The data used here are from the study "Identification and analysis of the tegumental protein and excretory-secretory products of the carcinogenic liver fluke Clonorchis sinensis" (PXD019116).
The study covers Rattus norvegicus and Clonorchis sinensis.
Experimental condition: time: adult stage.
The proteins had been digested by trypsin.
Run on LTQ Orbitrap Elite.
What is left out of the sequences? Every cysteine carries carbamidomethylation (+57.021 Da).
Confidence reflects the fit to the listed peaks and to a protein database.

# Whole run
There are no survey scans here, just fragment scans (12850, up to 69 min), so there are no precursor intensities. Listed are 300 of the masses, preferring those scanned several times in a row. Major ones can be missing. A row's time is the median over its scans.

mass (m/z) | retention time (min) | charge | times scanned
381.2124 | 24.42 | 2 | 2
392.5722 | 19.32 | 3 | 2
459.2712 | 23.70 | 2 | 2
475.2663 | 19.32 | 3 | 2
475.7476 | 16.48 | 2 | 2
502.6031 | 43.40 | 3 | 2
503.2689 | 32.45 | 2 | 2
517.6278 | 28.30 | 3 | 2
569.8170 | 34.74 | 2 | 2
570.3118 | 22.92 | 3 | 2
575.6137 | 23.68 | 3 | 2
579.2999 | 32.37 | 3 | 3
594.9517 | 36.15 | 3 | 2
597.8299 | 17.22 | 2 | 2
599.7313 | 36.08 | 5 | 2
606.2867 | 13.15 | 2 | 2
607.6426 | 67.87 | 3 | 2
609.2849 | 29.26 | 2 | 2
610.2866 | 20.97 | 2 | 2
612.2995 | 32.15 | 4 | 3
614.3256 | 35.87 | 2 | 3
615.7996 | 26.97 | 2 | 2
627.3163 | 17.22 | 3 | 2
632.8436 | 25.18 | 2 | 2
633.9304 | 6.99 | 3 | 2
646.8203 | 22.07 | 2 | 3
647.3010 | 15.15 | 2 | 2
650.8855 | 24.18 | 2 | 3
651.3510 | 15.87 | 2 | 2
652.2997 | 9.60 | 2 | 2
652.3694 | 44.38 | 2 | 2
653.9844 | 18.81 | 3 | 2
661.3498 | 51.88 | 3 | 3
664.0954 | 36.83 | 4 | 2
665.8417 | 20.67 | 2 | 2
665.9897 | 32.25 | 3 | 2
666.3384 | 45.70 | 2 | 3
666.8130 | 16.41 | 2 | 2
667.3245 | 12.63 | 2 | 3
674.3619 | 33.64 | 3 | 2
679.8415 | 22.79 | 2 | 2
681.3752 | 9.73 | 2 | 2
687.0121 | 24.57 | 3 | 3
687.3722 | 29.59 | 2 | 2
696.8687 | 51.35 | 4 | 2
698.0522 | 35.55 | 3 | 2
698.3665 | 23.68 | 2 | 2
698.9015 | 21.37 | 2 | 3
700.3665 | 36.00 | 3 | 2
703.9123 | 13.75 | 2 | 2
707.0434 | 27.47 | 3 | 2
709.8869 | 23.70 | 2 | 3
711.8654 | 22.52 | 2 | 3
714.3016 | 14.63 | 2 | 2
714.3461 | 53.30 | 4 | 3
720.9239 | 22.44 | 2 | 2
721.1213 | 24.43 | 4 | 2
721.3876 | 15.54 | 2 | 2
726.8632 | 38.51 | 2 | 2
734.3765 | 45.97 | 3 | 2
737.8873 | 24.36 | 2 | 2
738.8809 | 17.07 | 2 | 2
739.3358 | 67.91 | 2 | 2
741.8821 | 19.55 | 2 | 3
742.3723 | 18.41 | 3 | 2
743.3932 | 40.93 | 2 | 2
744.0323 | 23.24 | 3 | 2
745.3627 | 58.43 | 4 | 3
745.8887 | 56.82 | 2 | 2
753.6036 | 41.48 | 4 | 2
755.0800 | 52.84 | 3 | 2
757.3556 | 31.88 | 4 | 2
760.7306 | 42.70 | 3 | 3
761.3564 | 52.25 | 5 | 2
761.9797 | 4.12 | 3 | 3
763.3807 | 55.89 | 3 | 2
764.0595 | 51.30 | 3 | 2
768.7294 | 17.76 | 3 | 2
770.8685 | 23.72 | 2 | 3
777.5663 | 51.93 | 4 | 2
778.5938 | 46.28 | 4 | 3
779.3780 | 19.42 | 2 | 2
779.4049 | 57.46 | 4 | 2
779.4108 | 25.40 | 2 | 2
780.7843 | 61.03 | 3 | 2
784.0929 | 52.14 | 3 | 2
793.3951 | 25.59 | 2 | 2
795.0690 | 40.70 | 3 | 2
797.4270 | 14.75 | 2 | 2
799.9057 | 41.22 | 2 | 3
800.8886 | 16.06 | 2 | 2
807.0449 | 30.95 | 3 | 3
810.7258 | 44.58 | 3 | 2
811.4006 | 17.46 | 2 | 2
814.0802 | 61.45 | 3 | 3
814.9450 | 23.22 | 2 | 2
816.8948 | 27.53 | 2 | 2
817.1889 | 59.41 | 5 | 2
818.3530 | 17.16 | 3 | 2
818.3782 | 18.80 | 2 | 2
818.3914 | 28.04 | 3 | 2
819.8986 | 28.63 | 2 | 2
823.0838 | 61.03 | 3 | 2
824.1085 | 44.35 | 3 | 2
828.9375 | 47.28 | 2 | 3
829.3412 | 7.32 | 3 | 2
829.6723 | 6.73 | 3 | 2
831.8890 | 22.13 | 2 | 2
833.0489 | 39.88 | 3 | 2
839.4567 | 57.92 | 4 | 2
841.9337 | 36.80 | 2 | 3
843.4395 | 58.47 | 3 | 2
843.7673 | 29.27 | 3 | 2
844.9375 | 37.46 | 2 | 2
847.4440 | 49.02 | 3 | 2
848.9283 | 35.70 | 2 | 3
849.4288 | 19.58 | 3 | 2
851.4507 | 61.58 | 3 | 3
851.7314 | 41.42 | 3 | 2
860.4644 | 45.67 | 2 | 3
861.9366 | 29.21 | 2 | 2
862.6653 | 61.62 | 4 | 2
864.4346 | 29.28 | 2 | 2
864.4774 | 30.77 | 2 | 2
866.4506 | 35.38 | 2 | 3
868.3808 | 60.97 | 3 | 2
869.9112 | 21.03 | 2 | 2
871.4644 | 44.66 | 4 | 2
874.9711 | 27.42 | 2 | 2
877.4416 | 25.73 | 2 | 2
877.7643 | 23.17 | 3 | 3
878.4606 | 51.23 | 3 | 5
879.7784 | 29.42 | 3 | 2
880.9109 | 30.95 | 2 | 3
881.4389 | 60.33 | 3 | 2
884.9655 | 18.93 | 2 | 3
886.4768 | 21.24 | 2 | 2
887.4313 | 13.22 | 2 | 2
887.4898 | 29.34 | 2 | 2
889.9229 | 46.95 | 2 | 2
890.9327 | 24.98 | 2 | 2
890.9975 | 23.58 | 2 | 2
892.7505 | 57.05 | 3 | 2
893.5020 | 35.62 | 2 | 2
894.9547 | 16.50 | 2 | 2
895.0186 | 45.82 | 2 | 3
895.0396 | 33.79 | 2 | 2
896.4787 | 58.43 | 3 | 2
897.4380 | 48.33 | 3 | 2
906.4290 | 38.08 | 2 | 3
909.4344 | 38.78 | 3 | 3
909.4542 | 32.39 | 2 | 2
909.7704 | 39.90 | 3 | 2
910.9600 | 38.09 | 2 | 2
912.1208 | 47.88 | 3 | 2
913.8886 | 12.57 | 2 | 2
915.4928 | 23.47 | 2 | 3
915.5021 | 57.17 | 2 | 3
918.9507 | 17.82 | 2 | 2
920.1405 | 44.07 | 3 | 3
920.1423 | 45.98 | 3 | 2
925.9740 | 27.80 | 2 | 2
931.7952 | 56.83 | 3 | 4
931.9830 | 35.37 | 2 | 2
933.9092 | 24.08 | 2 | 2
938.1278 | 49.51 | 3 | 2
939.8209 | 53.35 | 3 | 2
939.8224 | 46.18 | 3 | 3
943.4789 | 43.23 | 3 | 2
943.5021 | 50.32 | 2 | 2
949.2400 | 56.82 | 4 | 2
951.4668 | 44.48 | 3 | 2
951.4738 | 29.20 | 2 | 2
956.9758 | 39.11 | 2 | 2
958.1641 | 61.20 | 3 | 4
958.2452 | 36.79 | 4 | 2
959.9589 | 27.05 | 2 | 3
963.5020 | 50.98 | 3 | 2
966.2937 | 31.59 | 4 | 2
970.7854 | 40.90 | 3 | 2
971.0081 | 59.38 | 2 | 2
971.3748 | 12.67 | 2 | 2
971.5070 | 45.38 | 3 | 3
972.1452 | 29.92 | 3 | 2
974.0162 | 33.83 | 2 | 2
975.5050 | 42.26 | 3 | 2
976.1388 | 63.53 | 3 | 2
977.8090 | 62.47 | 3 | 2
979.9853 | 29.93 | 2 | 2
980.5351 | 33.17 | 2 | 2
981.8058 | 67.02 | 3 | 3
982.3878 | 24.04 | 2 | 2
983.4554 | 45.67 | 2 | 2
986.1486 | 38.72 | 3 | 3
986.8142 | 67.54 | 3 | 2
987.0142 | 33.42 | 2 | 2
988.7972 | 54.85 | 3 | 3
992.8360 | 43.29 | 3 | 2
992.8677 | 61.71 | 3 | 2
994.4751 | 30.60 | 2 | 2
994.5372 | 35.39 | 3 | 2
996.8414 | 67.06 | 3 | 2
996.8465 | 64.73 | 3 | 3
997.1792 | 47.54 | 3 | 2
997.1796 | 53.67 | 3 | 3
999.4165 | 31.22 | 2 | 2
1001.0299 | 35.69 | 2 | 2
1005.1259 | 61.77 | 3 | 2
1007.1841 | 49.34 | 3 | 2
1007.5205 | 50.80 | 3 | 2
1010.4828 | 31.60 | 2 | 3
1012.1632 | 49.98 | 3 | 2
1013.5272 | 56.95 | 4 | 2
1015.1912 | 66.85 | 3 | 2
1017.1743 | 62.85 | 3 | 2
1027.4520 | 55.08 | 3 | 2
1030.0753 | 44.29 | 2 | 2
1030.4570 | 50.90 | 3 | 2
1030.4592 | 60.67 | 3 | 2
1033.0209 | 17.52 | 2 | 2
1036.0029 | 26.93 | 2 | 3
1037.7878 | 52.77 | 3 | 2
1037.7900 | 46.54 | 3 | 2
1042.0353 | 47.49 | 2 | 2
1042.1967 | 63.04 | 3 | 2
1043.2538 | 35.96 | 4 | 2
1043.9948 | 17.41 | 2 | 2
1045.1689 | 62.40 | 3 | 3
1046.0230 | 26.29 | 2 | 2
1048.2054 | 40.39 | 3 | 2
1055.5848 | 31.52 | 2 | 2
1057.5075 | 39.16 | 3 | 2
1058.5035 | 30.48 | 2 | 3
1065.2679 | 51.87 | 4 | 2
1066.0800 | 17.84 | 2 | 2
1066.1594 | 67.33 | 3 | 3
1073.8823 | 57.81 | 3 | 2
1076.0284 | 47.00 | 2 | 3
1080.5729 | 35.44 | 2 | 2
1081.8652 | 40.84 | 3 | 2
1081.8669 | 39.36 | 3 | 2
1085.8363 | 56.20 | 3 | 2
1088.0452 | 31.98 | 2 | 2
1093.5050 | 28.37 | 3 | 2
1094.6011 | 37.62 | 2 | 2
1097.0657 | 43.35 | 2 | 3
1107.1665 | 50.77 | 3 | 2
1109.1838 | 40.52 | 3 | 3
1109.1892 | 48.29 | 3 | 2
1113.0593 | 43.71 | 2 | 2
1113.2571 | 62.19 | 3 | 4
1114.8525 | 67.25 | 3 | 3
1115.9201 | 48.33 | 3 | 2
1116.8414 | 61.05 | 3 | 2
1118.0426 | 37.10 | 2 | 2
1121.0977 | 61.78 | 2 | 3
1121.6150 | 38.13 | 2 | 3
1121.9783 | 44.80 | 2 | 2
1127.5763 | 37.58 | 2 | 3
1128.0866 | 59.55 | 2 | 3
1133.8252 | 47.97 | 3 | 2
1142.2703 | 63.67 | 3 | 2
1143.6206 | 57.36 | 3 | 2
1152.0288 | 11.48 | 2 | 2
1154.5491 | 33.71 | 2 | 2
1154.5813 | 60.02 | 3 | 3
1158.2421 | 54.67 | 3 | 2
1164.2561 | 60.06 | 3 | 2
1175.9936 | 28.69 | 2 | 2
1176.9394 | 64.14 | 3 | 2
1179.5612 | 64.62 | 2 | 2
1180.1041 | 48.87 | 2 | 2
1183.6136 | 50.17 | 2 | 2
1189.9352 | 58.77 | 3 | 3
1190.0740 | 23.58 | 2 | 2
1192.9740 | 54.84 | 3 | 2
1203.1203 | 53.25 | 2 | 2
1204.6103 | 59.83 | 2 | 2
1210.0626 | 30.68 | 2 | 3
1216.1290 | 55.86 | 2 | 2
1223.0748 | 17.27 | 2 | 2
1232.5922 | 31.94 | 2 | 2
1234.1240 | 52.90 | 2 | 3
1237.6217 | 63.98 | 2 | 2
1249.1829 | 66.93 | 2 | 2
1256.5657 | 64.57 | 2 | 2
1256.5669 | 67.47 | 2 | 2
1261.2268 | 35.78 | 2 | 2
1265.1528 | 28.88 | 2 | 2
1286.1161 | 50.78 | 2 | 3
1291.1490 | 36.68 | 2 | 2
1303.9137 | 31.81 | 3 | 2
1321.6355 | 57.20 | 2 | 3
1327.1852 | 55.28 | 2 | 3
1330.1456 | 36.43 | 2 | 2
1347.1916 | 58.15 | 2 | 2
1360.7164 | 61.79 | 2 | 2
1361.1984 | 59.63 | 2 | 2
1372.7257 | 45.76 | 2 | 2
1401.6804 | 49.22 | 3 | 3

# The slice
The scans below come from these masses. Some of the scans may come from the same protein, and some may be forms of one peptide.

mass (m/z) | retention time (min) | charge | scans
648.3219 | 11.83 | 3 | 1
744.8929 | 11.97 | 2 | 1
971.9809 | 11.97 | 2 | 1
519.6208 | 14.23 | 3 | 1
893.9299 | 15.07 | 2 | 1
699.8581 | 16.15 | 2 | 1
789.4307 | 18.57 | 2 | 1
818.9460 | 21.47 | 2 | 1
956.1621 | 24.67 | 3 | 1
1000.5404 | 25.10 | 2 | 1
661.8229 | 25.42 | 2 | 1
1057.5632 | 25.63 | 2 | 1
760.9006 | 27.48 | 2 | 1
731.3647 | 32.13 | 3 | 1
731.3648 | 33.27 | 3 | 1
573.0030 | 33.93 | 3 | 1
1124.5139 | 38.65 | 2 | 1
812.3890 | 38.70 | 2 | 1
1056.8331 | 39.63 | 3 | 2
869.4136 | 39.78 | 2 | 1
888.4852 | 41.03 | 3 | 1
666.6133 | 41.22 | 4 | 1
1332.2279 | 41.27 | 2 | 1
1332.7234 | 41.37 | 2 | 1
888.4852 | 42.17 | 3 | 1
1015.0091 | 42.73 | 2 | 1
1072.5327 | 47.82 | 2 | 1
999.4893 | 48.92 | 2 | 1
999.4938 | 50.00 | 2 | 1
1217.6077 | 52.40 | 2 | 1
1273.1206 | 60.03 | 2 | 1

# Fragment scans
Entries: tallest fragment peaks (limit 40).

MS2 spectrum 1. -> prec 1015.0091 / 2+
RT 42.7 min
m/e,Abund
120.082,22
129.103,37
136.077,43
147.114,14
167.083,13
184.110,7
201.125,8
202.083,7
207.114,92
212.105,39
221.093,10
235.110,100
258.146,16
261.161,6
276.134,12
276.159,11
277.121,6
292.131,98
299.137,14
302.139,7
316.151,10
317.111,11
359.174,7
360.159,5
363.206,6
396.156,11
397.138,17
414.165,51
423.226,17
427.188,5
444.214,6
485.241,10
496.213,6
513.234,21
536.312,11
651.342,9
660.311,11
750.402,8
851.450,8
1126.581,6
Labelled peaks: 147.114 = y1+, 276.159 = y2+, 423.226 = y3+, 536.312 = y4+, 651.342 = y5+, 750.402 = y6+, 851.450 = y7+, 1126.581 = y9+, 235.110 = b2+, 292.131 = b3+, 129.103 = y1-H2O+, 258.146 = y2-H2O+, 207.114 = a2+, 184.110 = internal PN-CO, 201.125 = internal TV, 202.083 = internal NS, 212.105 = internal PN, 221.093 = internal YG, 261.161 = internal LF, 276.134 = internal FQ, 277.121 = internal FE, 299.137 = internal PNS, 302.139 = internal SDV, 316.151 = internal TVD, 317.111 = internal NSD, 414.165 = internal PNSD, 444.214 = internal QTVD, 513.234 = internal PNSDV, 120.082 = Imm-F, 136.077 = Imm-Y
Proposed peptide: AYGVPNSDVFQTVDLFEK, probability 99%

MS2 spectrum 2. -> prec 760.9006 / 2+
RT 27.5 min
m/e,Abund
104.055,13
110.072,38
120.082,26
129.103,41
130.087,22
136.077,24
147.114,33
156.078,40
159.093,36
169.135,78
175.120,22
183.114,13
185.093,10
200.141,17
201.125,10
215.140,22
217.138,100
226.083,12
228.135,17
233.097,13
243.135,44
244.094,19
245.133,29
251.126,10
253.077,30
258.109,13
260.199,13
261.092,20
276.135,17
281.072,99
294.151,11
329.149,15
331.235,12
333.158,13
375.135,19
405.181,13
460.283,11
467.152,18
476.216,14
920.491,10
Labelled peaks: 147.114 = y1+, 260.199 = y2+, 331.235 = y3+, 460.283 = y4+, 920.491 = y8+, 245.133 = b2+, 129.103 = y1-H2O+, 130.087 = y1-NH3+, 217.138 = a2+, 329.149 = internal QEA, 333.158 = internal NAF, 375.135 = internal MEN, 405.181 = internal FQE, 476.216 = internal AFQE, 104.055 = Imm-M, 120.082 = Imm-F
Proposed peptide: IMENINAFQEAIK, probability 99%

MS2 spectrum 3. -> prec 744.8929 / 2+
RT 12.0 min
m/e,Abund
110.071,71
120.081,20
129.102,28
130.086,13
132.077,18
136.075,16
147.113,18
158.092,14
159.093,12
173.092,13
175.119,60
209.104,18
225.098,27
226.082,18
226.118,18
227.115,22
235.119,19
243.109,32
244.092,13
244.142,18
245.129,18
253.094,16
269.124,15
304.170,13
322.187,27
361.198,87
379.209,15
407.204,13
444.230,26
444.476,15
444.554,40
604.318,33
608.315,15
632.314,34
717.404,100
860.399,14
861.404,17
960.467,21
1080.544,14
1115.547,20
Labelled peaks: 175.119 = y1+, 361.198 = y2+, 1080.544 = y9+, 322.187 = b3+, 158.092 = y1-NH3+, 110.071 = Imm-H, 159.093 = Imm-W
Proposed peptide: AIHSPHTGIVDWR, probability 40%; or FSFRSFIWRDK, probability 15%
The fragments do not clearly separate these candidates.

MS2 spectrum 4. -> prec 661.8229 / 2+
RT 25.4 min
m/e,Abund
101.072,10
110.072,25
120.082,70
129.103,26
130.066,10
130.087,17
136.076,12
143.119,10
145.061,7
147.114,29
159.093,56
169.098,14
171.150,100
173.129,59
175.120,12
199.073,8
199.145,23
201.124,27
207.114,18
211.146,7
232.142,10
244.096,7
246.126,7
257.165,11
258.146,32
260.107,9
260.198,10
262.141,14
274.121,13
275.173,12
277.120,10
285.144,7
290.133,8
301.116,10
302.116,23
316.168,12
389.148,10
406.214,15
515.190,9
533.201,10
Labelled peaks: 147.114 = y1+, 275.173 = y2+, 406.214 = y3+, 199.145 = b2+, 129.103 = y1-H2O+, 130.087 = y1-NH3+, 258.146 = y2-NH3+, 171.150 = a2+, 389.148 = internal SWD, 101.072 = Imm-Q, 159.093 = Imm-W
Proposed peptide: VVSGSWDWMQK, probability 90%

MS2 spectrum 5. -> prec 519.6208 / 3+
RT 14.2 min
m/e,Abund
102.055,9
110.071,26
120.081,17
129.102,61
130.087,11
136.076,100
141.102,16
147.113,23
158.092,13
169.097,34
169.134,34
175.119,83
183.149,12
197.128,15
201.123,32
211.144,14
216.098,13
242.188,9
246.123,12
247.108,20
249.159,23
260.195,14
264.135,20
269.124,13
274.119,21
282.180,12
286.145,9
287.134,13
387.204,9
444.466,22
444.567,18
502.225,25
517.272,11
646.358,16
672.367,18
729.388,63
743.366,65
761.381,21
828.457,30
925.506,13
Labelled peaks: 175.119 = y1+, 517.272 = y4+, 743.366 = y6+, 158.092 = y1-NH3+, 287.134 = y2-NH3+, 274.119 = b2-H2O+, 387.204 = b3-H2O+, 264.135 = a2+, 282.180 = internal IPA, 102.055 = Imm-E, 136.076 = Imm-Y
Proposed peptide: QYIPALKPENVER, probability 80%

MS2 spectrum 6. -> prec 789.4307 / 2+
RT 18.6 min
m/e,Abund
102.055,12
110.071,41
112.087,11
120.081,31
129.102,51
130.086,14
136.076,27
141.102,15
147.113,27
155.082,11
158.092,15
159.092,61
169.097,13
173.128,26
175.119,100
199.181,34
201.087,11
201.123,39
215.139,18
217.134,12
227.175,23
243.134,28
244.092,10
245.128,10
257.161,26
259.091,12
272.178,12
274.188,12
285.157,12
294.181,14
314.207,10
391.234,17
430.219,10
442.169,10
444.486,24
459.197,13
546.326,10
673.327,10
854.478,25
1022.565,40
Labelled peaks: 175.119 = y1+, 274.188 = y2+, 854.478 = y8+, 1022.565 = y10+, 227.175 = b2+, 158.092 = y1-NH3+, 257.161 = y2-NH3+, 199.181 = a2+, 102.055 = Imm-E, 112.087 = Imm-R-NH3
Proposed peptide: ILEEAPAPGLSPEVR, probability 90%

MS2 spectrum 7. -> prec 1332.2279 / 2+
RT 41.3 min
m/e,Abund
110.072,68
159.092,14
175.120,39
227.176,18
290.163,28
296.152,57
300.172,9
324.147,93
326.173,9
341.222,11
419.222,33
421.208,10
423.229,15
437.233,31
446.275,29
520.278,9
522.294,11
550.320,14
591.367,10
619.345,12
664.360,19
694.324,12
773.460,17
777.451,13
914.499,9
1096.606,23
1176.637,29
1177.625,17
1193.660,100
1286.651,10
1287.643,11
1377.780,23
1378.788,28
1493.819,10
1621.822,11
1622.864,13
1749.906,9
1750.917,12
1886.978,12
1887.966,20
Labelled peaks: 175.120 = y1+, 446.275 = y4+, 773.460 = y7+, 1096.606 = y10+, 1193.660 = y11+, 1377.780 = y13+, 1749.906 = y16+, 1886.978 = y17+, 324.147 = b2+, 437.233 = b3+, 550.320 = b4+, 664.360 = b5+, 777.451 = b6+, 914.499 = b7+, 1286.651 = b10+, 1176.637 = y11-NH3+, 419.222 = b3-H2O+, 296.152 = a2+, 227.176 = internal LL, 300.172 = internal WL, 326.173 = internal PEV, 341.222 = internal LLN, 421.208 = internal PPPE, 423.229 = internal PPEV, 520.278 = internal PPPEV, 522.294 = internal PPEVV, 619.345 = internal PPPEVV, 110.072 = Imm-H, 159.092 = Imm-W, 1287.643 = b10+ isotope, 1378.788 = y13+ isotope, 1750.917 = y16+ isotope, 1887.966 = y17+ isotope
Proposed peptide: HWLLNLHQEDAIPPPEVVESALR, probability 99%

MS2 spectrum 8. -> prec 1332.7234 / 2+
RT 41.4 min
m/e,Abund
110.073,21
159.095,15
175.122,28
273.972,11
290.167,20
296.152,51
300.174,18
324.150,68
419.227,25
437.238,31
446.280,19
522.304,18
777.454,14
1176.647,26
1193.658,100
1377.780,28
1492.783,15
Labelled peaks: 175.122 = y1+, 446.280 = y4+, 1193.658 = y11+, 1377.780 = y13+, 1492.783 = y14+, 324.150 = b2+, 437.238 = b3+, 777.454 = b6+, 1176.647 = y11-NH3+, 419.227 = b3-H2O+, 296.152 = a2+, 300.174 = internal WL, 110.073 = Imm-H, 159.095 = Imm-W
Proposed peptide: HWLLNLHQEDAIPPPEVVESALR as its M+1 isotope, probability 85%

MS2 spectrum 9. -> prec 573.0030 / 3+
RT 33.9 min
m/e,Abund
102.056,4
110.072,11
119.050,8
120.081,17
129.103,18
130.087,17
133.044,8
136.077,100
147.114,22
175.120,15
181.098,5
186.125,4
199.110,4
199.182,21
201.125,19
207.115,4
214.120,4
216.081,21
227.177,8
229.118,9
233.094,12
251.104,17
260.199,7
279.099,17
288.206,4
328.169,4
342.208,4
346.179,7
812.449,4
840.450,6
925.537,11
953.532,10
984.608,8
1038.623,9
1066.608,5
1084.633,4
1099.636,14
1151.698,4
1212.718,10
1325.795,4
Labelled peaks: 147.114 = y1+, 260.199 = y2+, 984.608 = y8+, 1099.636 = y9+, 1212.718 = y10+, 1325.795 = y11+, 279.099 = b2+, 129.103 = y1-H2O+, 130.087 = y1-NH3+, 251.104 = a2+, 199.182 = internal II-CO, 201.125 = internal DI-CO, 227.177 = internal II, 229.118 = internal DI, 133.044 = Imm-C(cam), 136.077 = Imm-Y
Proposed peptide: YDIIIDCVRPVLLK, probability 99%

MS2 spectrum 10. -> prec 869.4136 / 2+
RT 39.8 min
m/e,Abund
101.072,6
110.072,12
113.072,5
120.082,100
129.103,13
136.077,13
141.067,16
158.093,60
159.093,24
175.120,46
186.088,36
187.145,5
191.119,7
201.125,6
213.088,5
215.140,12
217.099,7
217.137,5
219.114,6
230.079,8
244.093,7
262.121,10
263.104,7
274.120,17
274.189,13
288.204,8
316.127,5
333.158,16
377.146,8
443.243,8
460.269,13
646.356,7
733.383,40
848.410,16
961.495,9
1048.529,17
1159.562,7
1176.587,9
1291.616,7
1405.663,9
Labelled peaks: 175.120 = y1+, 274.189 = y2+, 460.269 = y3+, 646.356 = y4+, 733.383 = y5+, 848.410 = y6+, 961.495 = y7+, 1048.529 = y8+, 1176.587 = y9+, 1291.616 = y10+, 1405.663 = y11+, 186.088 = b2+, 333.158 = b3+, 443.243 = y3-NH3+, 1159.562 = y9-NH3+, 158.093 = a2+, 191.119 = internal AF-CO, 201.125 = internal SL, 219.114 = internal AF, 230.079 = internal ND, 244.093 = internal DQ, 262.121 = internal FN, 274.120 = internal SW, 377.146 = internal FND, 101.072 = Imm-Q, 120.082 = Imm-F, 159.093 = Imm-W
Proposed peptide: NAFNDQSLDSWWVR, probability 99%

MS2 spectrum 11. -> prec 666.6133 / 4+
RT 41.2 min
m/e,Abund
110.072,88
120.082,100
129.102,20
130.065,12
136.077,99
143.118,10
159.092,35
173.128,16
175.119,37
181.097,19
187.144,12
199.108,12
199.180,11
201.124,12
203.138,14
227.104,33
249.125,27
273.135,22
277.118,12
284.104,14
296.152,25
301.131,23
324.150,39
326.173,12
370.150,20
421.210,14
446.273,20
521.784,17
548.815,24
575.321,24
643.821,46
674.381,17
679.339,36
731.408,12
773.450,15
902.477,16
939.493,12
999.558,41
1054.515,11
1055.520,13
Same neutral mass as scan 7, at another charge and at about the same time. Recurring here: scan 7's b2+, y1+, y4+ and y7+.
Labelled peaks: 175.119 = y1+, 446.273 = y4+, 575.321 = y5+, 674.381 = y6+, 773.450 = y7+, 902.477 = y8+, 999.558 = y9+, 324.150 = b2+, 521.784 = b8++, 643.821 = b10++, 679.339 = b11++, 296.152 = a2+, 199.108 = internal PE-CO, 227.104 = internal PE, 326.173 = internal PEV, 421.210 = internal PPPE, 110.072 = Imm-H, 159.092 = Imm-W
Proposed peptide: HWLLNLHQEDAIPPPEVVESALR, probability 99%

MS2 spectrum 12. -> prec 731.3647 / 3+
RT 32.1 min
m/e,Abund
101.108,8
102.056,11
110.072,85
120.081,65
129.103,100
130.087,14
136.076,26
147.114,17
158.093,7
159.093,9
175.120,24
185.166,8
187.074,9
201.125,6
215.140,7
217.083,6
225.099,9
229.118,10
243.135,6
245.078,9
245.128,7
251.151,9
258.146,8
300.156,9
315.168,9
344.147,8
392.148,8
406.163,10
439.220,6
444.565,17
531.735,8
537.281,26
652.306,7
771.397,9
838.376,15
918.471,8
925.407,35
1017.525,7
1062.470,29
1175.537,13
Labelled peaks: 175.120 = y1+, 537.281 = y5+, 652.306 = y6+, 838.376 = y8+, 925.407 = y9+, 1062.470 = y10+, 531.735 = y10++, 1175.537 = y11+, 315.168 = b3+, 771.397 = b7+, 918.471 = b8+, 1017.525 = b9+, 158.093 = y1-NH3+, 245.128 = y2-NH3+, 101.108 = a1+, 187.074 = internal GE, 201.125 = internal VE-CO, 215.140 = internal EL-CO, 217.083 = internal ED-CO, 225.099 = internal HS, 229.118 = internal VE, 243.135 = internal EL, 245.078 = internal ED, 251.151 = internal IH, 300.156 = internal GEL, 344.147 = internal VED, 392.148 = internal EDF, 102.056 = Imm-E, 110.072 = Imm-H, 120.081 = Imm-F
Proposed peptide: KGELVEDFVIHSGEDAFGSR, probability 99%

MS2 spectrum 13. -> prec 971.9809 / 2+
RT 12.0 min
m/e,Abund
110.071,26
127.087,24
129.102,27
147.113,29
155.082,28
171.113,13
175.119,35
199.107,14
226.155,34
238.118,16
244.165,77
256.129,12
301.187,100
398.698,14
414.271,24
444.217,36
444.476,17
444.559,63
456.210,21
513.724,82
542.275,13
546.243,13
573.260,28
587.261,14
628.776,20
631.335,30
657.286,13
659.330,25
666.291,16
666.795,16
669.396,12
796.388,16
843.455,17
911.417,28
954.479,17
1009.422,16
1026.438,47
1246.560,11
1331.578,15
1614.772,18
Labelled peaks: 147.113 = y1+, 244.165 = y2+, 301.187 = y3+, 414.271 = y4+, 669.396 = y7+, 546.243 = b4+, 659.330 = b5+, 796.388 = b6+, 911.417 = b7+, 1026.438 = b8+, 513.724 = b8++, 587.261 = b9++, 1331.578 = b11+, 666.291 = b11++, 129.102 = y1-H2O+, 226.155 = y2-H2O+, 1009.422 = b8-NH3+, 628.776 = b10-H2O++, 657.286 = b11-H2O++, 631.335 = a5+, 127.087 = internal GP-CO, 155.082 = internal GP, 171.113 = internal LG, 199.107 = internal PT, 238.118 = internal TGP-H2O, 256.129 = internal TGP, 110.071 = Imm-H, 666.795 = b11++ isotope
Proposed peptide: RTCQIHDDFTGPTLGPK, probability 99%

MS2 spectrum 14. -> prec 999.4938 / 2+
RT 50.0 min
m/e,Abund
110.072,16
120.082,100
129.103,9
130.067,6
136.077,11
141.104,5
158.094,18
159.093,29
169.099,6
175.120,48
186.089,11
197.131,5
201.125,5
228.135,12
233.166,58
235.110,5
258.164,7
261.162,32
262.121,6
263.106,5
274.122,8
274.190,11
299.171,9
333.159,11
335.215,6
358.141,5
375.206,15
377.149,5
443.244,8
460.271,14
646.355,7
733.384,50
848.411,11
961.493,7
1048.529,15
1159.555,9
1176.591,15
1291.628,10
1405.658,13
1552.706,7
Relative to scan 10, this peptide measures about 260.16 Da heavier. Shared peaks include scan 10's y4+, y5+, y6+, y7+, y8+, y9+, y10+ and y11+.
Labelled peaks: 175.120 = y1+, 274.190 = y2+, 460.271 = y3+, 646.355 = y4+, 733.384 = y5+, 848.411 = y6+, 961.493 = y7+, 1048.529 = y8+, 1176.591 = y9+, 1291.628 = y10+, 1405.658 = y11+, 261.162 = b2+, 375.206 = b3+, 158.094 = y1-NH3+, 443.244 = y3-NH3+, 1159.555 = y9-NH3+, 233.166 = a2+, 186.089 = internal NA, 201.125 = internal SL, 228.135 = internal LN, 262.121 = internal FN, 274.122 = internal SW, 299.171 = internal LNA, 333.159 = internal NAF, 358.141 = internal NDQ, 377.149 = internal FND, 120.082 = Imm-F, 159.093 = Imm-W
Proposed peptide: FLNAFNDQSLDSWWVR, probability 99%

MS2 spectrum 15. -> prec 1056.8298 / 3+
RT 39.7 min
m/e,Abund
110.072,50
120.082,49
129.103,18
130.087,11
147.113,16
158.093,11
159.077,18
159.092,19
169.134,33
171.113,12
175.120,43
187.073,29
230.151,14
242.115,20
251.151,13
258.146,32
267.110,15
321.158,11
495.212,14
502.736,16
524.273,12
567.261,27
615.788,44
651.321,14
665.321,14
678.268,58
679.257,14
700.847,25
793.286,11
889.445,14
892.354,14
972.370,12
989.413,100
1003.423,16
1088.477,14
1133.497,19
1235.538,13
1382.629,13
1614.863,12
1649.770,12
Labelled peaks: 175.120 = y1+, 678.268 = y6+, 793.286 = y7+, 892.354 = y8+, 989.413 = y9+, 495.212 = y9++, 1088.477 = y10+, 1235.538 = y11+, 1382.629 = y12+, 1649.770 = y15+, 258.146 = b3+, 158.093 = y1-NH3+, 972.370 = y9-NH3+, 1003.423 = y18-NH3++, 230.151 = a3+, 171.113 = internal GI, 267.110 = internal HE, 524.273 = internal PPSIE, 110.072 = Imm-H, 120.082 = Imm-F
Proposed peptide: SGIEPPSIEVHEDEPVAFFVPVDCGNGDR, probability 90%

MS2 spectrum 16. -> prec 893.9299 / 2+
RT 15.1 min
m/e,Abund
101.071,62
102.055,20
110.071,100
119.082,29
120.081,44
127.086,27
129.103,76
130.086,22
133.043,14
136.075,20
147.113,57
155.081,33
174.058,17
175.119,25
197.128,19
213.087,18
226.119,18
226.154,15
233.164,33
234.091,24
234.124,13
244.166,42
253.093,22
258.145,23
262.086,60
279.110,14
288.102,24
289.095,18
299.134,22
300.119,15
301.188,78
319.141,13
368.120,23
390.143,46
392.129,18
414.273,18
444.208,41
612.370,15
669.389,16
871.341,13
Relative to scan 13, this peptide measures about 156.10 Da lighter. Recurring here: that scan's y1+, y2+, y3+, y4+ and y7+. Moved by the same mass: that scan's b4+ to 390.143 (b3+ here).
Labelled peaks: 147.113 = y1+, 244.166 = y2+, 301.188 = y3+, 414.273 = y4+, 612.370 = y6+, 669.389 = y7+, 262.086 = b2+, 390.143 = b3+, 129.103 = y1-H2O+, 130.086 = y1-NH3+, 226.154 = y2-H2O+, 234.091 = a2+, 127.086 = internal GP-CO, 155.081 = internal GP, 253.093 = internal HD, 289.095 = internal CQ, 368.120 = internal HDD, 101.071 = Imm-Q, 110.071 = Imm-H, 120.081 = Imm-F, 133.043 = Imm-C(cam)
Proposed peptide: TCQIHDDFTGPTLGPK, probability 99%

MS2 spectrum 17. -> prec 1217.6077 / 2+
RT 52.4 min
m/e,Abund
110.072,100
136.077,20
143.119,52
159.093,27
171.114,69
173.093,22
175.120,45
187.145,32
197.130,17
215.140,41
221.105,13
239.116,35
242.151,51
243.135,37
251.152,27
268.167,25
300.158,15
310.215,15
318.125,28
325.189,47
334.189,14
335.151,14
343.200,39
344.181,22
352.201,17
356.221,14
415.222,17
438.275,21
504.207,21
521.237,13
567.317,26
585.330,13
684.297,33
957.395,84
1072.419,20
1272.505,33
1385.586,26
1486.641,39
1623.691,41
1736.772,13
Labelled peaks: 175.120 = y1+, 335.151 = y2+, 521.237 = y3+, 684.297 = y4+, 957.395 = y7+, 1072.419 = y8+, 1272.505 = y10+, 1385.586 = y11+, 1486.641 = y12+, 1623.691 = y13+, 1736.772 = y14+, 171.114 = b2+, 242.151 = b3+, 343.200 = b4+, 585.330 = b6+, 318.125 = y2-NH3+, 504.207 = y3-NH3+, 325.189 = b4-H2O+, 438.275 = b5-H2O+, 567.317 = b6-H2O+, 143.119 = a2+, 173.093 = internal AT, 187.145 = internal TL-CO, 197.130 = internal TL-H2O, 215.140 = internal TL, 221.105 = internal HT-H2O, 239.116 = internal HT, 243.135 = internal LE, 251.152 = internal LH, 334.189 = internal LHT-H2O, 352.201 = internal LHT, 356.221 = internal LEL, 415.222 = internal ATLE, 110.072 = Imm-H, 136.077 = Imm-Y, 159.093 = Imm-W
Proposed peptide: GLATLELLHTIAEDSGEYWCR, probability 99%

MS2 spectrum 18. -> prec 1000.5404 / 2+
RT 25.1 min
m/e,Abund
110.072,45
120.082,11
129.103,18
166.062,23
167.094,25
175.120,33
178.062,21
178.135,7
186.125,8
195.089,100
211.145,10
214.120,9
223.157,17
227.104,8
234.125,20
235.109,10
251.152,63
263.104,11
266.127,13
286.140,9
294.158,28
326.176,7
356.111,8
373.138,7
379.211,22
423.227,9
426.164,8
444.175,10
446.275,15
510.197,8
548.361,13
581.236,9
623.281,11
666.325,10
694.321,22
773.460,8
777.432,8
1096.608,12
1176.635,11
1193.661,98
Relative to scan 11, the neutral mass is about 663.36 Da lighter. The peaks in common include that scan's y1+, y4+ and y7+.
Labelled peaks: 175.120 = y1+, 446.275 = y4+, 773.460 = y7+, 1096.608 = y10+, 1193.661 = y11+, 251.152 = b2+, 379.211 = b3+, 623.281 = b5+, 694.321 = b6+, 1176.635 = y11-NH3+, 223.157 = a2+, 666.325 = a6+, 211.145 = internal IP, 227.104 = internal PE, 266.127 = internal HQ, 326.176 = internal PEV, 373.138 = internal QED, 423.227 = internal PPEV, 444.175 = internal QEDA, 510.197 = internal HQED, 110.072 = Imm-H
Proposed peptide: LHQEDAIPPPEVVESALR, probability 99%

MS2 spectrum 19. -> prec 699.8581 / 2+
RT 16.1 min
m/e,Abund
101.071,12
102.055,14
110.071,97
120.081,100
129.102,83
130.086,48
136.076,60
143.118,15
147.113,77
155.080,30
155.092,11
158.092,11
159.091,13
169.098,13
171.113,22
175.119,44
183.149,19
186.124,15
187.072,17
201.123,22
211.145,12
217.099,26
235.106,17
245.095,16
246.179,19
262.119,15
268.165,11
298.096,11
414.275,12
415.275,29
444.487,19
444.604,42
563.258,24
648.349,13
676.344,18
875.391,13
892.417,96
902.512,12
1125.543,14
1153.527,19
Labelled peaks: 147.113 = y1+, 246.179 = y2+, 563.258 = b5+, 676.344 = b6+, 892.417 = b8+, 1153.527 = b10+, 129.102 = y1-H2O+, 130.086 = y1-NH3+, 875.391 = b8-NH3+, 648.349 = a6+, 143.118 = internal GL-CO, 171.113 = internal GL, 187.072 = internal EG, 262.119 = internal FN, 102.055 = Imm-E, 120.081 = Imm-F, 136.076 = Imm-Y
Proposed peptide: REGYGLTDFNVK, probability 90%

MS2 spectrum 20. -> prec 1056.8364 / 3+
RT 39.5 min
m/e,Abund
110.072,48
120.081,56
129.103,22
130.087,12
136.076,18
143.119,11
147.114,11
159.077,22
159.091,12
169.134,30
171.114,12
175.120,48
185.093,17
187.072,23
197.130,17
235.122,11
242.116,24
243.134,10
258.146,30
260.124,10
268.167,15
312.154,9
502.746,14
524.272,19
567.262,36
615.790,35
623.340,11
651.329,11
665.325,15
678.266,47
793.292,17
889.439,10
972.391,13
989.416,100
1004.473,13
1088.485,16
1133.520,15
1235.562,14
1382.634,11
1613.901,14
The same precursor as scan 15 and at about the same time. The peaks in common include scan 15's b3+, y1+, y6+, y7+, y9+, y10+, y11+ and y12+.
Labelled peaks: 175.120 = y1+, 678.266 = y6+, 793.292 = y7+, 989.416 = y9+, 1088.485 = y10+, 1235.562 = y11+, 1382.634 = y12+, 258.146 = b3+, 972.391 = y9-NH3+, 143.119 = internal GI-CO, 169.134 = internal PV-CO, 171.114 = internal GI, 185.093 = internal PS, 197.130 = internal PV, 243.134 = internal IE, 268.167 = internal PVA, 312.154 = internal PVD, 524.272 = internal PPSIE, 623.340 = internal PPSIEV, 110.072 = Imm-H, 120.081 = Imm-F
Proposed peptide: SGIEPPSIEVHEDEPVAFFVPVDCGNGDR, probability 90%

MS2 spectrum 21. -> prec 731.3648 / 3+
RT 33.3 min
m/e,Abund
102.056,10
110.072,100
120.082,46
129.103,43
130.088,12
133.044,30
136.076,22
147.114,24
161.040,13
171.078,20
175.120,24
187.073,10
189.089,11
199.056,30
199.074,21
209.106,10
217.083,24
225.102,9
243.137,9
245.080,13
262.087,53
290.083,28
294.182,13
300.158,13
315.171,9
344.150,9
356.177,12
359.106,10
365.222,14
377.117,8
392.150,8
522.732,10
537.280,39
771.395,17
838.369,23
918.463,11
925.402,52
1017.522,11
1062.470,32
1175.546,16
The same precursor as scan 12. The peaks in common include that scan's b8+, b9+, y1+, y5+, y8+, y9+, y10+ and y11+.
Labelled peaks: 175.120 = y1+, 537.280 = y5+, 838.369 = y8+, 925.402 = y9+, 1062.470 = y10+, 1175.546 = y11+, 315.171 = b3+, 771.395 = b7+, 918.463 = b8+, 1017.522 = b9+, 522.732 = y10-H2O++, 187.073 = internal GE, 217.083 = internal ED-CO, 243.137 = internal EL, 245.080 = internal ED, 300.158 = internal GEL, 344.150 = internal VED, 392.150 = internal EDF, 102.056 = Imm-E, 110.072 = Imm-H, 120.082 = Imm-F
Proposed peptide: KGELVEDFVIHSGEDAFGSR, probability 90%

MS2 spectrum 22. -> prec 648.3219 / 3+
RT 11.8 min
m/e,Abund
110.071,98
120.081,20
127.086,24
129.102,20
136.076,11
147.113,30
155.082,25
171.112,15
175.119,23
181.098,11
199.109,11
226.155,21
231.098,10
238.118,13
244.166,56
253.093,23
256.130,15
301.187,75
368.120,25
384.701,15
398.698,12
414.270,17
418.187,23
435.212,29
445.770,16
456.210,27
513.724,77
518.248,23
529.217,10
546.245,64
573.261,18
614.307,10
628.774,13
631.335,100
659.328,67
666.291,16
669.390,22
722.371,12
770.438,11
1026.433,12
The same neutral mass as scan 13, at another charge and at about the same time. Recurring here: scan 13's b8+, b8++, b11++, y1+, y2+, y3+, y4+ and y7+.
Labelled peaks: 147.113 = y1+, 244.166 = y2+, 301.187 = y3+, 414.270 = y4+, 669.390 = y7+, 770.438 = y8+, 418.187 = b3+, 546.245 = b4+, 659.328 = b5+, 398.698 = b6++, 456.210 = b7++, 1026.433 = b8+, 513.724 = b8++, 666.291 = b11++, 129.102 = y1-H2O+, 226.155 = y2-H2O+, 529.217 = b4-NH3+, 628.774 = b10-H2O++, 518.248 = a4+, 631.335 = a5+, 127.086 = internal GP-CO, 155.082 = internal GP, 171.112 = internal LG, 181.098 = internal PT-H2O, 199.109 = internal PT, 238.118 = internal TGP-H2O, 253.093 = internal HD, 256.130 = internal TGP, 368.120 = internal HDD, 110.071 = Imm-H, 120.081 = Imm-F
Proposed peptide: RTCQIHDDFTGPTLGPK, probability 99%

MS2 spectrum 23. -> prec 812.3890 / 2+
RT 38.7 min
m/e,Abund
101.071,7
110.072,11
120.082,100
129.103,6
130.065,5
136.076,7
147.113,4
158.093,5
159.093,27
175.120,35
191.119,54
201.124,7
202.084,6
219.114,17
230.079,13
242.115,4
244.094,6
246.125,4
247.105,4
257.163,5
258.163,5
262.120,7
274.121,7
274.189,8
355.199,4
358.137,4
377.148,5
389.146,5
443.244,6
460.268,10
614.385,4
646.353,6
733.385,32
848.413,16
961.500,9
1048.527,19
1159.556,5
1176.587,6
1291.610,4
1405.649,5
Compared with scan 10, the neutral mass is about 114.05 Da lighter. Shared peaks include scan 10's y4+, y5+, y6+, y7+, y8+, y9+, y10+ and y11+. Moved by the same mass: scan 10's b3+ to 219.114 (b2+ here).
Labelled peaks: 175.120 = y1+, 274.189 = y2+, 460.268 = y3+, 646.353 = y4+, 733.385 = y5+, 848.413 = y6+, 961.500 = y7+, 1048.527 = y8+, 1176.587 = y9+, 1291.610 = y10+, 1405.649 = y11+, 219.114 = b2+, 158.093 = y1-NH3+, 257.163 = y2-NH3+, 443.244 = y3-NH3+, 1159.556 = y9-NH3+, 191.119 = a2+, 201.124 = internal SL, 202.084 = internal ND-CO, 230.079 = internal ND, 244.094 = internal DQ, 246.125 = internal SW-CO, 262.120 = internal FN, 274.121 = internal SW, 358.137 = internal NDQ, 377.148 = internal FND, 389.146 = internal DSW, 101.071 = Imm-Q, 120.082 = Imm-F, 159.093 = Imm-W
Proposed peptide: AFNDQSLDSWWVR, probability 99%

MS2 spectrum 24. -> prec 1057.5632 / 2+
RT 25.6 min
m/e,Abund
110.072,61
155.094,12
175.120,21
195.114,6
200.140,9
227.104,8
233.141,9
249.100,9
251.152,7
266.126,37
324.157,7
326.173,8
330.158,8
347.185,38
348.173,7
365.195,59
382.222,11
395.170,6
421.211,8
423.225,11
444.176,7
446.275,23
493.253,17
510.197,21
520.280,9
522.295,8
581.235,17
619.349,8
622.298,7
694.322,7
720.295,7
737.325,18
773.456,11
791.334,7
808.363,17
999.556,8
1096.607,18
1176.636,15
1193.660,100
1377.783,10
Relative to scan 18, this peptide measures about 114.05 Da heavier. Shared peaks include scan 18's y1+, y4+, y7+, y10+ and y11+. Moved by the same mass: scan 18's b2+ to 365.195 (b3+ here), b3+ to 493.253 (b4+ here), b5+ to 737.325 (b6+ here), b6+ to 808.363 (b7+ here).
Labelled peaks: 175.120 = y1+, 446.275 = y4+, 773.456 = y7+, 999.556 = y9+, 1096.607 = y10+, 1193.660 = y11+, 1377.783 = y13+, 365.195 = b3+, 493.253 = b4+, 622.298 = b5+, 737.325 = b6+, 808.363 = b7+, 1176.636 = y11-NH3+, 347.185 = b3-H2O+, 720.295 = b6-NH3+, 791.334 = b7-NH3+, 200.140 = a2+, 195.114 = internal PP, 227.104 = internal PE, 251.152 = internal LH, 266.126 = internal HQ, 324.157 = internal PPE, 326.173 = internal PEV, 395.170 = internal HQE, 421.211 = internal PPPE, 423.225 = internal PPEV, 444.176 = internal QEDA, 510.197 = internal HQED, 520.280 = internal PPPEV, 522.295 = internal PPEVV, 619.349 = internal PPPEVV, 110.072 = Imm-H
Proposed peptide: NLHQEDAIPPPEVVESALR, probability 99%

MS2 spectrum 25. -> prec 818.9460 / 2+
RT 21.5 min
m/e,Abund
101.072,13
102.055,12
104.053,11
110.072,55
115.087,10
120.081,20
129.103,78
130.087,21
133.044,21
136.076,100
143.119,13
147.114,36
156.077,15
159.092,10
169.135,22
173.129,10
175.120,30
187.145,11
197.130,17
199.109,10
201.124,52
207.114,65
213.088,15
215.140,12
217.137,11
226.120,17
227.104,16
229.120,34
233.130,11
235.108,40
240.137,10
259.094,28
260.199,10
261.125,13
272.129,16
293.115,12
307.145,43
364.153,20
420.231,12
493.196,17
Labelled peaks: 147.114 = y1+, 307.145 = y2+, 420.231 = y3+, 235.108 = b2+, 364.153 = b3+, 493.196 = b4+, 129.103 = y1-H2O+, 130.087 = y1-NH3+, 207.114 = a2+, 102.055 = Imm-E, 133.044 = Imm-C(cam), 136.076 = Imm-Y
Proposed peptide: AYEEILKDGVVLCK, probability 90%

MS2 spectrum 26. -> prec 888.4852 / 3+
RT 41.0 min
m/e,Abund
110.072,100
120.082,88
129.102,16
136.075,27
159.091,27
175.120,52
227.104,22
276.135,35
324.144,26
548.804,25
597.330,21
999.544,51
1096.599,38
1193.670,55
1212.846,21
Same neutral mass as scan 7, in a different charge state and at about the same time. The peaks in common include that scan's b2+, y1+, y10+ and y11+.
Labelled peaks: 175.120 = y1+, 999.544 = y9+, 1096.599 = y10+, 548.804 = y10++, 1193.670 = y11+, 597.330 = y11++, 324.144 = b2+, 227.104 = internal PE, 110.072 = Imm-H, 159.091 = Imm-W
Proposed peptide: HWLLNLHQEDAIPPPEVVESALR, probability 60%

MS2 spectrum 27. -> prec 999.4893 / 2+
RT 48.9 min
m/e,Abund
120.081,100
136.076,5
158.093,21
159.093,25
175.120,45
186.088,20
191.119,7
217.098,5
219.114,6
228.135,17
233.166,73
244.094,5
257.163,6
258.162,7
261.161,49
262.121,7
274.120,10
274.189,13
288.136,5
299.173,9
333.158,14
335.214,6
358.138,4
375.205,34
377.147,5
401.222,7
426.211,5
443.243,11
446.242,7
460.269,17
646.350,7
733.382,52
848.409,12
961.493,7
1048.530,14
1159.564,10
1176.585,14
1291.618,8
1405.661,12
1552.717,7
The same precursor as scan 14. The peaks in common include that scan's y4+, y5+, y6+, y7+, y8+, y9+, y10+ and y11+.
Labelled peaks: 175.120 = y1+, 274.189 = y2+, 460.269 = y3+, 646.350 = y4+, 733.382 = y5+, 848.409 = y6+, 961.493 = y7+, 1048.530 = y8+, 1176.585 = y9+, 1291.618 = y10+, 1405.661 = y11+, 1552.717 = y12+, 261.161 = b2+, 375.205 = b3+, 446.242 = b4+, 158.093 = y1-NH3+, 257.163 = y2-NH3+, 443.243 = y3-NH3+, 1159.564 = y9-NH3+, 233.166 = a2+, 186.088 = internal NA, 191.119 = internal AF-CO, 219.114 = internal AF, 228.135 = internal LN, 244.094 = internal DQ, 262.121 = internal FN, 274.120 = internal SW, 299.173 = internal LNA, 333.158 = internal NAF, 358.138 = internal NDQ, 377.147 = internal FND, 120.081 = Imm-F, 159.093 = Imm-W
Proposed peptide: FLNAFNDQSLDSWWVR, probability 99%

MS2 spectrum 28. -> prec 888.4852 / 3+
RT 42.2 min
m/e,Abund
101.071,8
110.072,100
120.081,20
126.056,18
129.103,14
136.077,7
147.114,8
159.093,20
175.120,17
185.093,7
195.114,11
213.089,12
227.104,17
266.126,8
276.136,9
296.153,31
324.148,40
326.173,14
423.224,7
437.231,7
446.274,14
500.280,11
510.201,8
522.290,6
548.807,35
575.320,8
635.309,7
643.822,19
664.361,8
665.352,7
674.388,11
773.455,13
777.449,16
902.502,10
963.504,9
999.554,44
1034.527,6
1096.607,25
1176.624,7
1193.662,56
The same neutral mass as scan 7, at another charge. The peaks in common include that scan's b3+, b5+, b6+, y1+, y4+, y7+, y10+ and y11+.
Labelled peaks: 175.120 = y1+, 446.274 = y4+, 575.320 = y5+, 674.388 = y6+, 773.455 = y7+, 902.502 = y8+, 999.554 = y9+, 500.280 = y9++, 1096.607 = y10+, 548.807 = y10++, 1193.662 = y11+, 324.148 = b2+, 437.231 = b3+, 664.361 = b5+, 777.449 = b6+, 643.822 = b10++, 1176.624 = y11-NH3+, 635.309 = b10-NH3++, 296.153 = a2+, 195.114 = internal PP, 227.104 = internal PE, 266.126 = internal HQ, 326.173 = internal PEV, 423.224 = internal PPEV, 510.201 = internal HQED, 101.071 = Imm-Q, 110.072 = Imm-H, 159.093 = Imm-W
Proposed peptide: HWLLNLHQEDAIPPPEVVESALR, probability 99%

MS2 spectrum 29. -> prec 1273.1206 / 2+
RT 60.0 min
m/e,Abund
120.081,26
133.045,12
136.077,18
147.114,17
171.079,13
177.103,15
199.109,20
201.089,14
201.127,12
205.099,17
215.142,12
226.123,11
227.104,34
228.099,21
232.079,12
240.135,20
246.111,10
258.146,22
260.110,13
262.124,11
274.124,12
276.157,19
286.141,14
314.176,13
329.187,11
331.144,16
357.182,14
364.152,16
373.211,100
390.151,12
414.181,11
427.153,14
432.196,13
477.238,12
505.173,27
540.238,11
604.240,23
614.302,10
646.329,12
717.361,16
Labelled peaks: 147.114 = y1+, 276.157 = y2+, 373.211 = y3+, 646.329 = y5+, 717.361 = y6+, 246.111 = b3+, 258.146 = y2-H2O+, 171.079 = b2-H2O+, 228.099 = b3-H2O+, 432.196 = b5-H2O+, 177.103 = internal GF-CO, 199.109 = internal PE-CO, 201.089 = internal AE, 205.099 = internal GF, 227.104 = internal PE, 232.079 = internal AC, 260.110 = internal VC, 274.124 = internal CI, 286.141 = internal ADV, 331.144 = internal VAC, 364.152 = internal AEY, 477.238 = internal LAEY, 120.081 = Imm-F, 133.045 = Imm-C(cam), 136.077 = Imm-Y
Proposed peptide: STGFGSLAEYIVCSAADVACIPEK, probability 80%

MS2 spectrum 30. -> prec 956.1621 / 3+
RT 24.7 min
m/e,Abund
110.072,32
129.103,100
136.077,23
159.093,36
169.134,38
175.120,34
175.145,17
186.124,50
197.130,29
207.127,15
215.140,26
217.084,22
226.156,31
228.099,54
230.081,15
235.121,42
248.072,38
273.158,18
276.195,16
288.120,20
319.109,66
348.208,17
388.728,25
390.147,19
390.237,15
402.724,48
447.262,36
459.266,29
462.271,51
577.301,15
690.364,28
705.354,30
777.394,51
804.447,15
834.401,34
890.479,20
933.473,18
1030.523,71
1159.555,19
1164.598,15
Labelled peaks: 175.120 = y1+, 462.271 = y4+, 577.301 = y5+, 705.354 = y6+, 834.401 = y7+, 933.473 = y8+, 1030.523 = y9+, 1159.555 = y10+, 804.447 = b8+, 402.724 = b8++, 459.266 = b9++, 273.158 = internal SGK, 348.208 = internal PHL, 110.072 = Imm-H, 136.077 = Imm-Y, 159.093 = Imm-W
Proposed peptide: VSGKPTPHLVWYLNDEPVEQDSVTR, probability 90%

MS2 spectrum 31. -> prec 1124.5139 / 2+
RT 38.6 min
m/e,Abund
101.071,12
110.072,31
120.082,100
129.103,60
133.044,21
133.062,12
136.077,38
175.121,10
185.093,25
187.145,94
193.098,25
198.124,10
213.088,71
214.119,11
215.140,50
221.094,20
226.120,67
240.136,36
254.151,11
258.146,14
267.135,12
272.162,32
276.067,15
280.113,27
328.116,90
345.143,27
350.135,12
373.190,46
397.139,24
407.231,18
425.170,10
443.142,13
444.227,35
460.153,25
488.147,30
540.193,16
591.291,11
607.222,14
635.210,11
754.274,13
Labelled peaks: -
Proposed peptide: no peptide assigned

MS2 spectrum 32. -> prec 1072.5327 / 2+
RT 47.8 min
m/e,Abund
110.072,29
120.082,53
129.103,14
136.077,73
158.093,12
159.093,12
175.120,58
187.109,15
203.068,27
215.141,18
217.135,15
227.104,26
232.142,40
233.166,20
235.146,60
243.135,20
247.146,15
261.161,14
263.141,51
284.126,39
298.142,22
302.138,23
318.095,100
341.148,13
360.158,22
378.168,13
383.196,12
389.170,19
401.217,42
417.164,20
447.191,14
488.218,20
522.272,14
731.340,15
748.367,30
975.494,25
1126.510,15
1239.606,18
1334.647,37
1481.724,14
Labelled peaks: 175.120 = y1+, 522.272 = y4+, 748.367 = y6+, 975.494 = y8+, 1334.647 = y11+, 1481.724 = y12+, 263.141 = b2+, 158.093 = y1-NH3+, 731.340 = y6-NH3+, 235.146 = a2+, 187.109 = internal SV, 203.068 = internal DS, 227.104 = internal PE, 247.146 = internal VF, 284.126 = internal VDS-H2O, 298.142 = internal PEA, 302.138 = internal VDS, 360.158 = internal PFD, 378.168 = internal YVD, 488.218 = internal PFDQ, 120.082 = Imm-F, 136.077 = Imm-Y
Proposed peptide: VYVDSVFPFDQVPEAFER, probability 90%

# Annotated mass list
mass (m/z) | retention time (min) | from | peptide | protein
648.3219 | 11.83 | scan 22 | RTCQIHDDFTGPTLGPK | Myophilin (A0A8T1M634)
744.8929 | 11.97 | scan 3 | AIHSPHTGIVDWR (only a guess) | L-2-hydroxyglutarate dehydrogenase, mitochondrial (H2KTE8), if the peptide is right
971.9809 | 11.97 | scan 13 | RTCQIHDDFTGPTLGPK | Myophilin (A0A8T1M634)
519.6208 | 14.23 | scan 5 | QYIPALKPENVER (uncertain) | L-2-hydroxyglutarate dehydrogenase, mitochondrial (H2KTE8), if the peptide is right
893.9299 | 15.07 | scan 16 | TCQIHDDFTGPTLGPK | Myophilin (A0A8T1M634)
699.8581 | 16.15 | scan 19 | REGYGLTDFNVK | L-2-hydroxyglutarate dehydrogenase, mitochondrial (H2KTE8)
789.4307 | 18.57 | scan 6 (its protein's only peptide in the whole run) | ILEEAPAPGLSPEVR | Methylcrotonoyl-CoA carboxylase subunit alpha, mitochondrial (A0A8T1MQZ5) (rests on one peptide)
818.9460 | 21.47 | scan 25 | AYEEILKDGVVLCK | Myophilin (A0A8T1M634)
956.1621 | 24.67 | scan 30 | VSGKPTPHLVWYLNDEPVEQDSVTR | Titin (G7YG49)
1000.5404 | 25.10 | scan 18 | LHQEDAIPPPEVVESALR | Cytochrome c oxidase subunit 5A, mitochondrial (G7YQ15)
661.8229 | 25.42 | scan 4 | VVSGSWDWMQK | Cytochrome c oxidase subunit 5A, mitochondrial (G7YQ15)
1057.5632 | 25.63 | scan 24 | NLHQEDAIPPPEVVESALR | Cytochrome c oxidase subunit 5A, mitochondrial (G7YQ15)
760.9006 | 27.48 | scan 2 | IMENINAFQEAIK | Myophilin (A0A8T1M634)
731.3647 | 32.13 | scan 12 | KGELVEDFVIHSGEDAFGSR | L-2-hydroxyglutarate dehydrogenase, mitochondrial (H2KTE8)
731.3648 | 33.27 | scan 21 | KGELVEDFVIHSGEDAFGSR | L-2-hydroxyglutarate dehydrogenase, mitochondrial (H2KTE8)
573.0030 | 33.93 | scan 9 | YDIIIDCVRPVLLK | Reticulon-4-interacting protein 1, mitochondrial (A0A8T1MKX0)
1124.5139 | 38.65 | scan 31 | no label | -
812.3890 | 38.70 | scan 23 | AFNDQSLDSWWVR | Cytochrome c oxidase subunit 5A, mitochondrial (G7YQ15)
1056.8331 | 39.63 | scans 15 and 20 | SGIEPPSIEVHEDEPVAFFVPVDCGNGDR | Titin (G7YG49)
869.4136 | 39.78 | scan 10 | NAFNDQSLDSWWVR | Cytochrome c oxidase subunit 5A, mitochondrial (G7YQ15)
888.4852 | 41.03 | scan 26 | HWLLNLHQEDAIPPPEVVESALR (uncertain) | Cytochrome c oxidase subunit 5A, mitochondrial (G7YQ15), if the peptide is right
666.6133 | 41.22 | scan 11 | HWLLNLHQEDAIPPPEVVESALR | Cytochrome c oxidase subunit 5A, mitochondrial (G7YQ15)
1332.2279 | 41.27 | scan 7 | HWLLNLHQEDAIPPPEVVESALR | Cytochrome c oxidase subunit 5A, mitochondrial (G7YQ15)
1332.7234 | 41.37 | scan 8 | HWLLNLHQEDAIPPPEVVESALR as its M+1 isotope | Cytochrome c oxidase subunit 5A, mitochondrial (G7YQ15)
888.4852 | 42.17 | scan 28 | HWLLNLHQEDAIPPPEVVESALR | Cytochrome c oxidase subunit 5A, mitochondrial (G7YQ15)
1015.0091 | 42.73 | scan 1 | AYGVPNSDVFQTVDLFEK | Myophilin (A0A8T1M634)
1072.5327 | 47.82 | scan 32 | VYVDSVFPFDQVPEAFER | Reticulon-4-interacting protein 1, mitochondrial (A0A8T1MKX0)
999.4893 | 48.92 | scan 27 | FLNAFNDQSLDSWWVR | Cytochrome c oxidase subunit 5A, mitochondrial (G7YQ15)
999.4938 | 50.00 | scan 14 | FLNAFNDQSLDSWWVR | Cytochrome c oxidase subunit 5A, mitochondrial (G7YQ15)
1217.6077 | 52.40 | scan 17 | GLATLELLHTIAEDSGEYWCR | Titin (G7YG49)
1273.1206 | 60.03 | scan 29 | STGFGSLAEYIVCSAADVACIPEK (uncertain) | Reticulon-4-interacting protein 1, mitochondrial (A0A8T1MKX0), if the peptide is right

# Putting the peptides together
- Scans 1, 2, 13, 16, 22 and 25: 5 peptides of Myophilin (CSKR_111833, A0A8T1M634). These scans cover residues 47-60, 83-113 and 128-144 of its 190 residues.
- Scans 4, 7, 8, 10, 11, 14, 18, 23, 24, 27 and 28: 7 peptides of Cytochrome c oxidase subunit 5A, mitochondrial (CLF_106562, G7YQ15). These scans cover residues 316-354 and 378-388 of its 422 residues. Scan 26 may belong here too.
- Scans 9 and 32: 2 peptides of Reticulon-4-interacting protein 1, mitochondrial (CSKR_108544, A0A8T1MKX0). These scans cover residues 286-299 and 407-424 of its 440 residues. Scan 29 may belong here too.
- Scans 12, 19 and 21: 2 peptides of L-2-hydroxyglutarate dehydrogenase, mitochondrial (CLF_102743, H2KTE8). These scans cover residues 363-374 and 440-459 of its 497 residues. Scans 3 and 5 may belong here too.
- Scans 15, 17, 20 and 30: 3 peptides of Titin (CLF_107077, G7YG49). These scans cover residues 295-323, 488-508 and 596-620 of its 759 residues.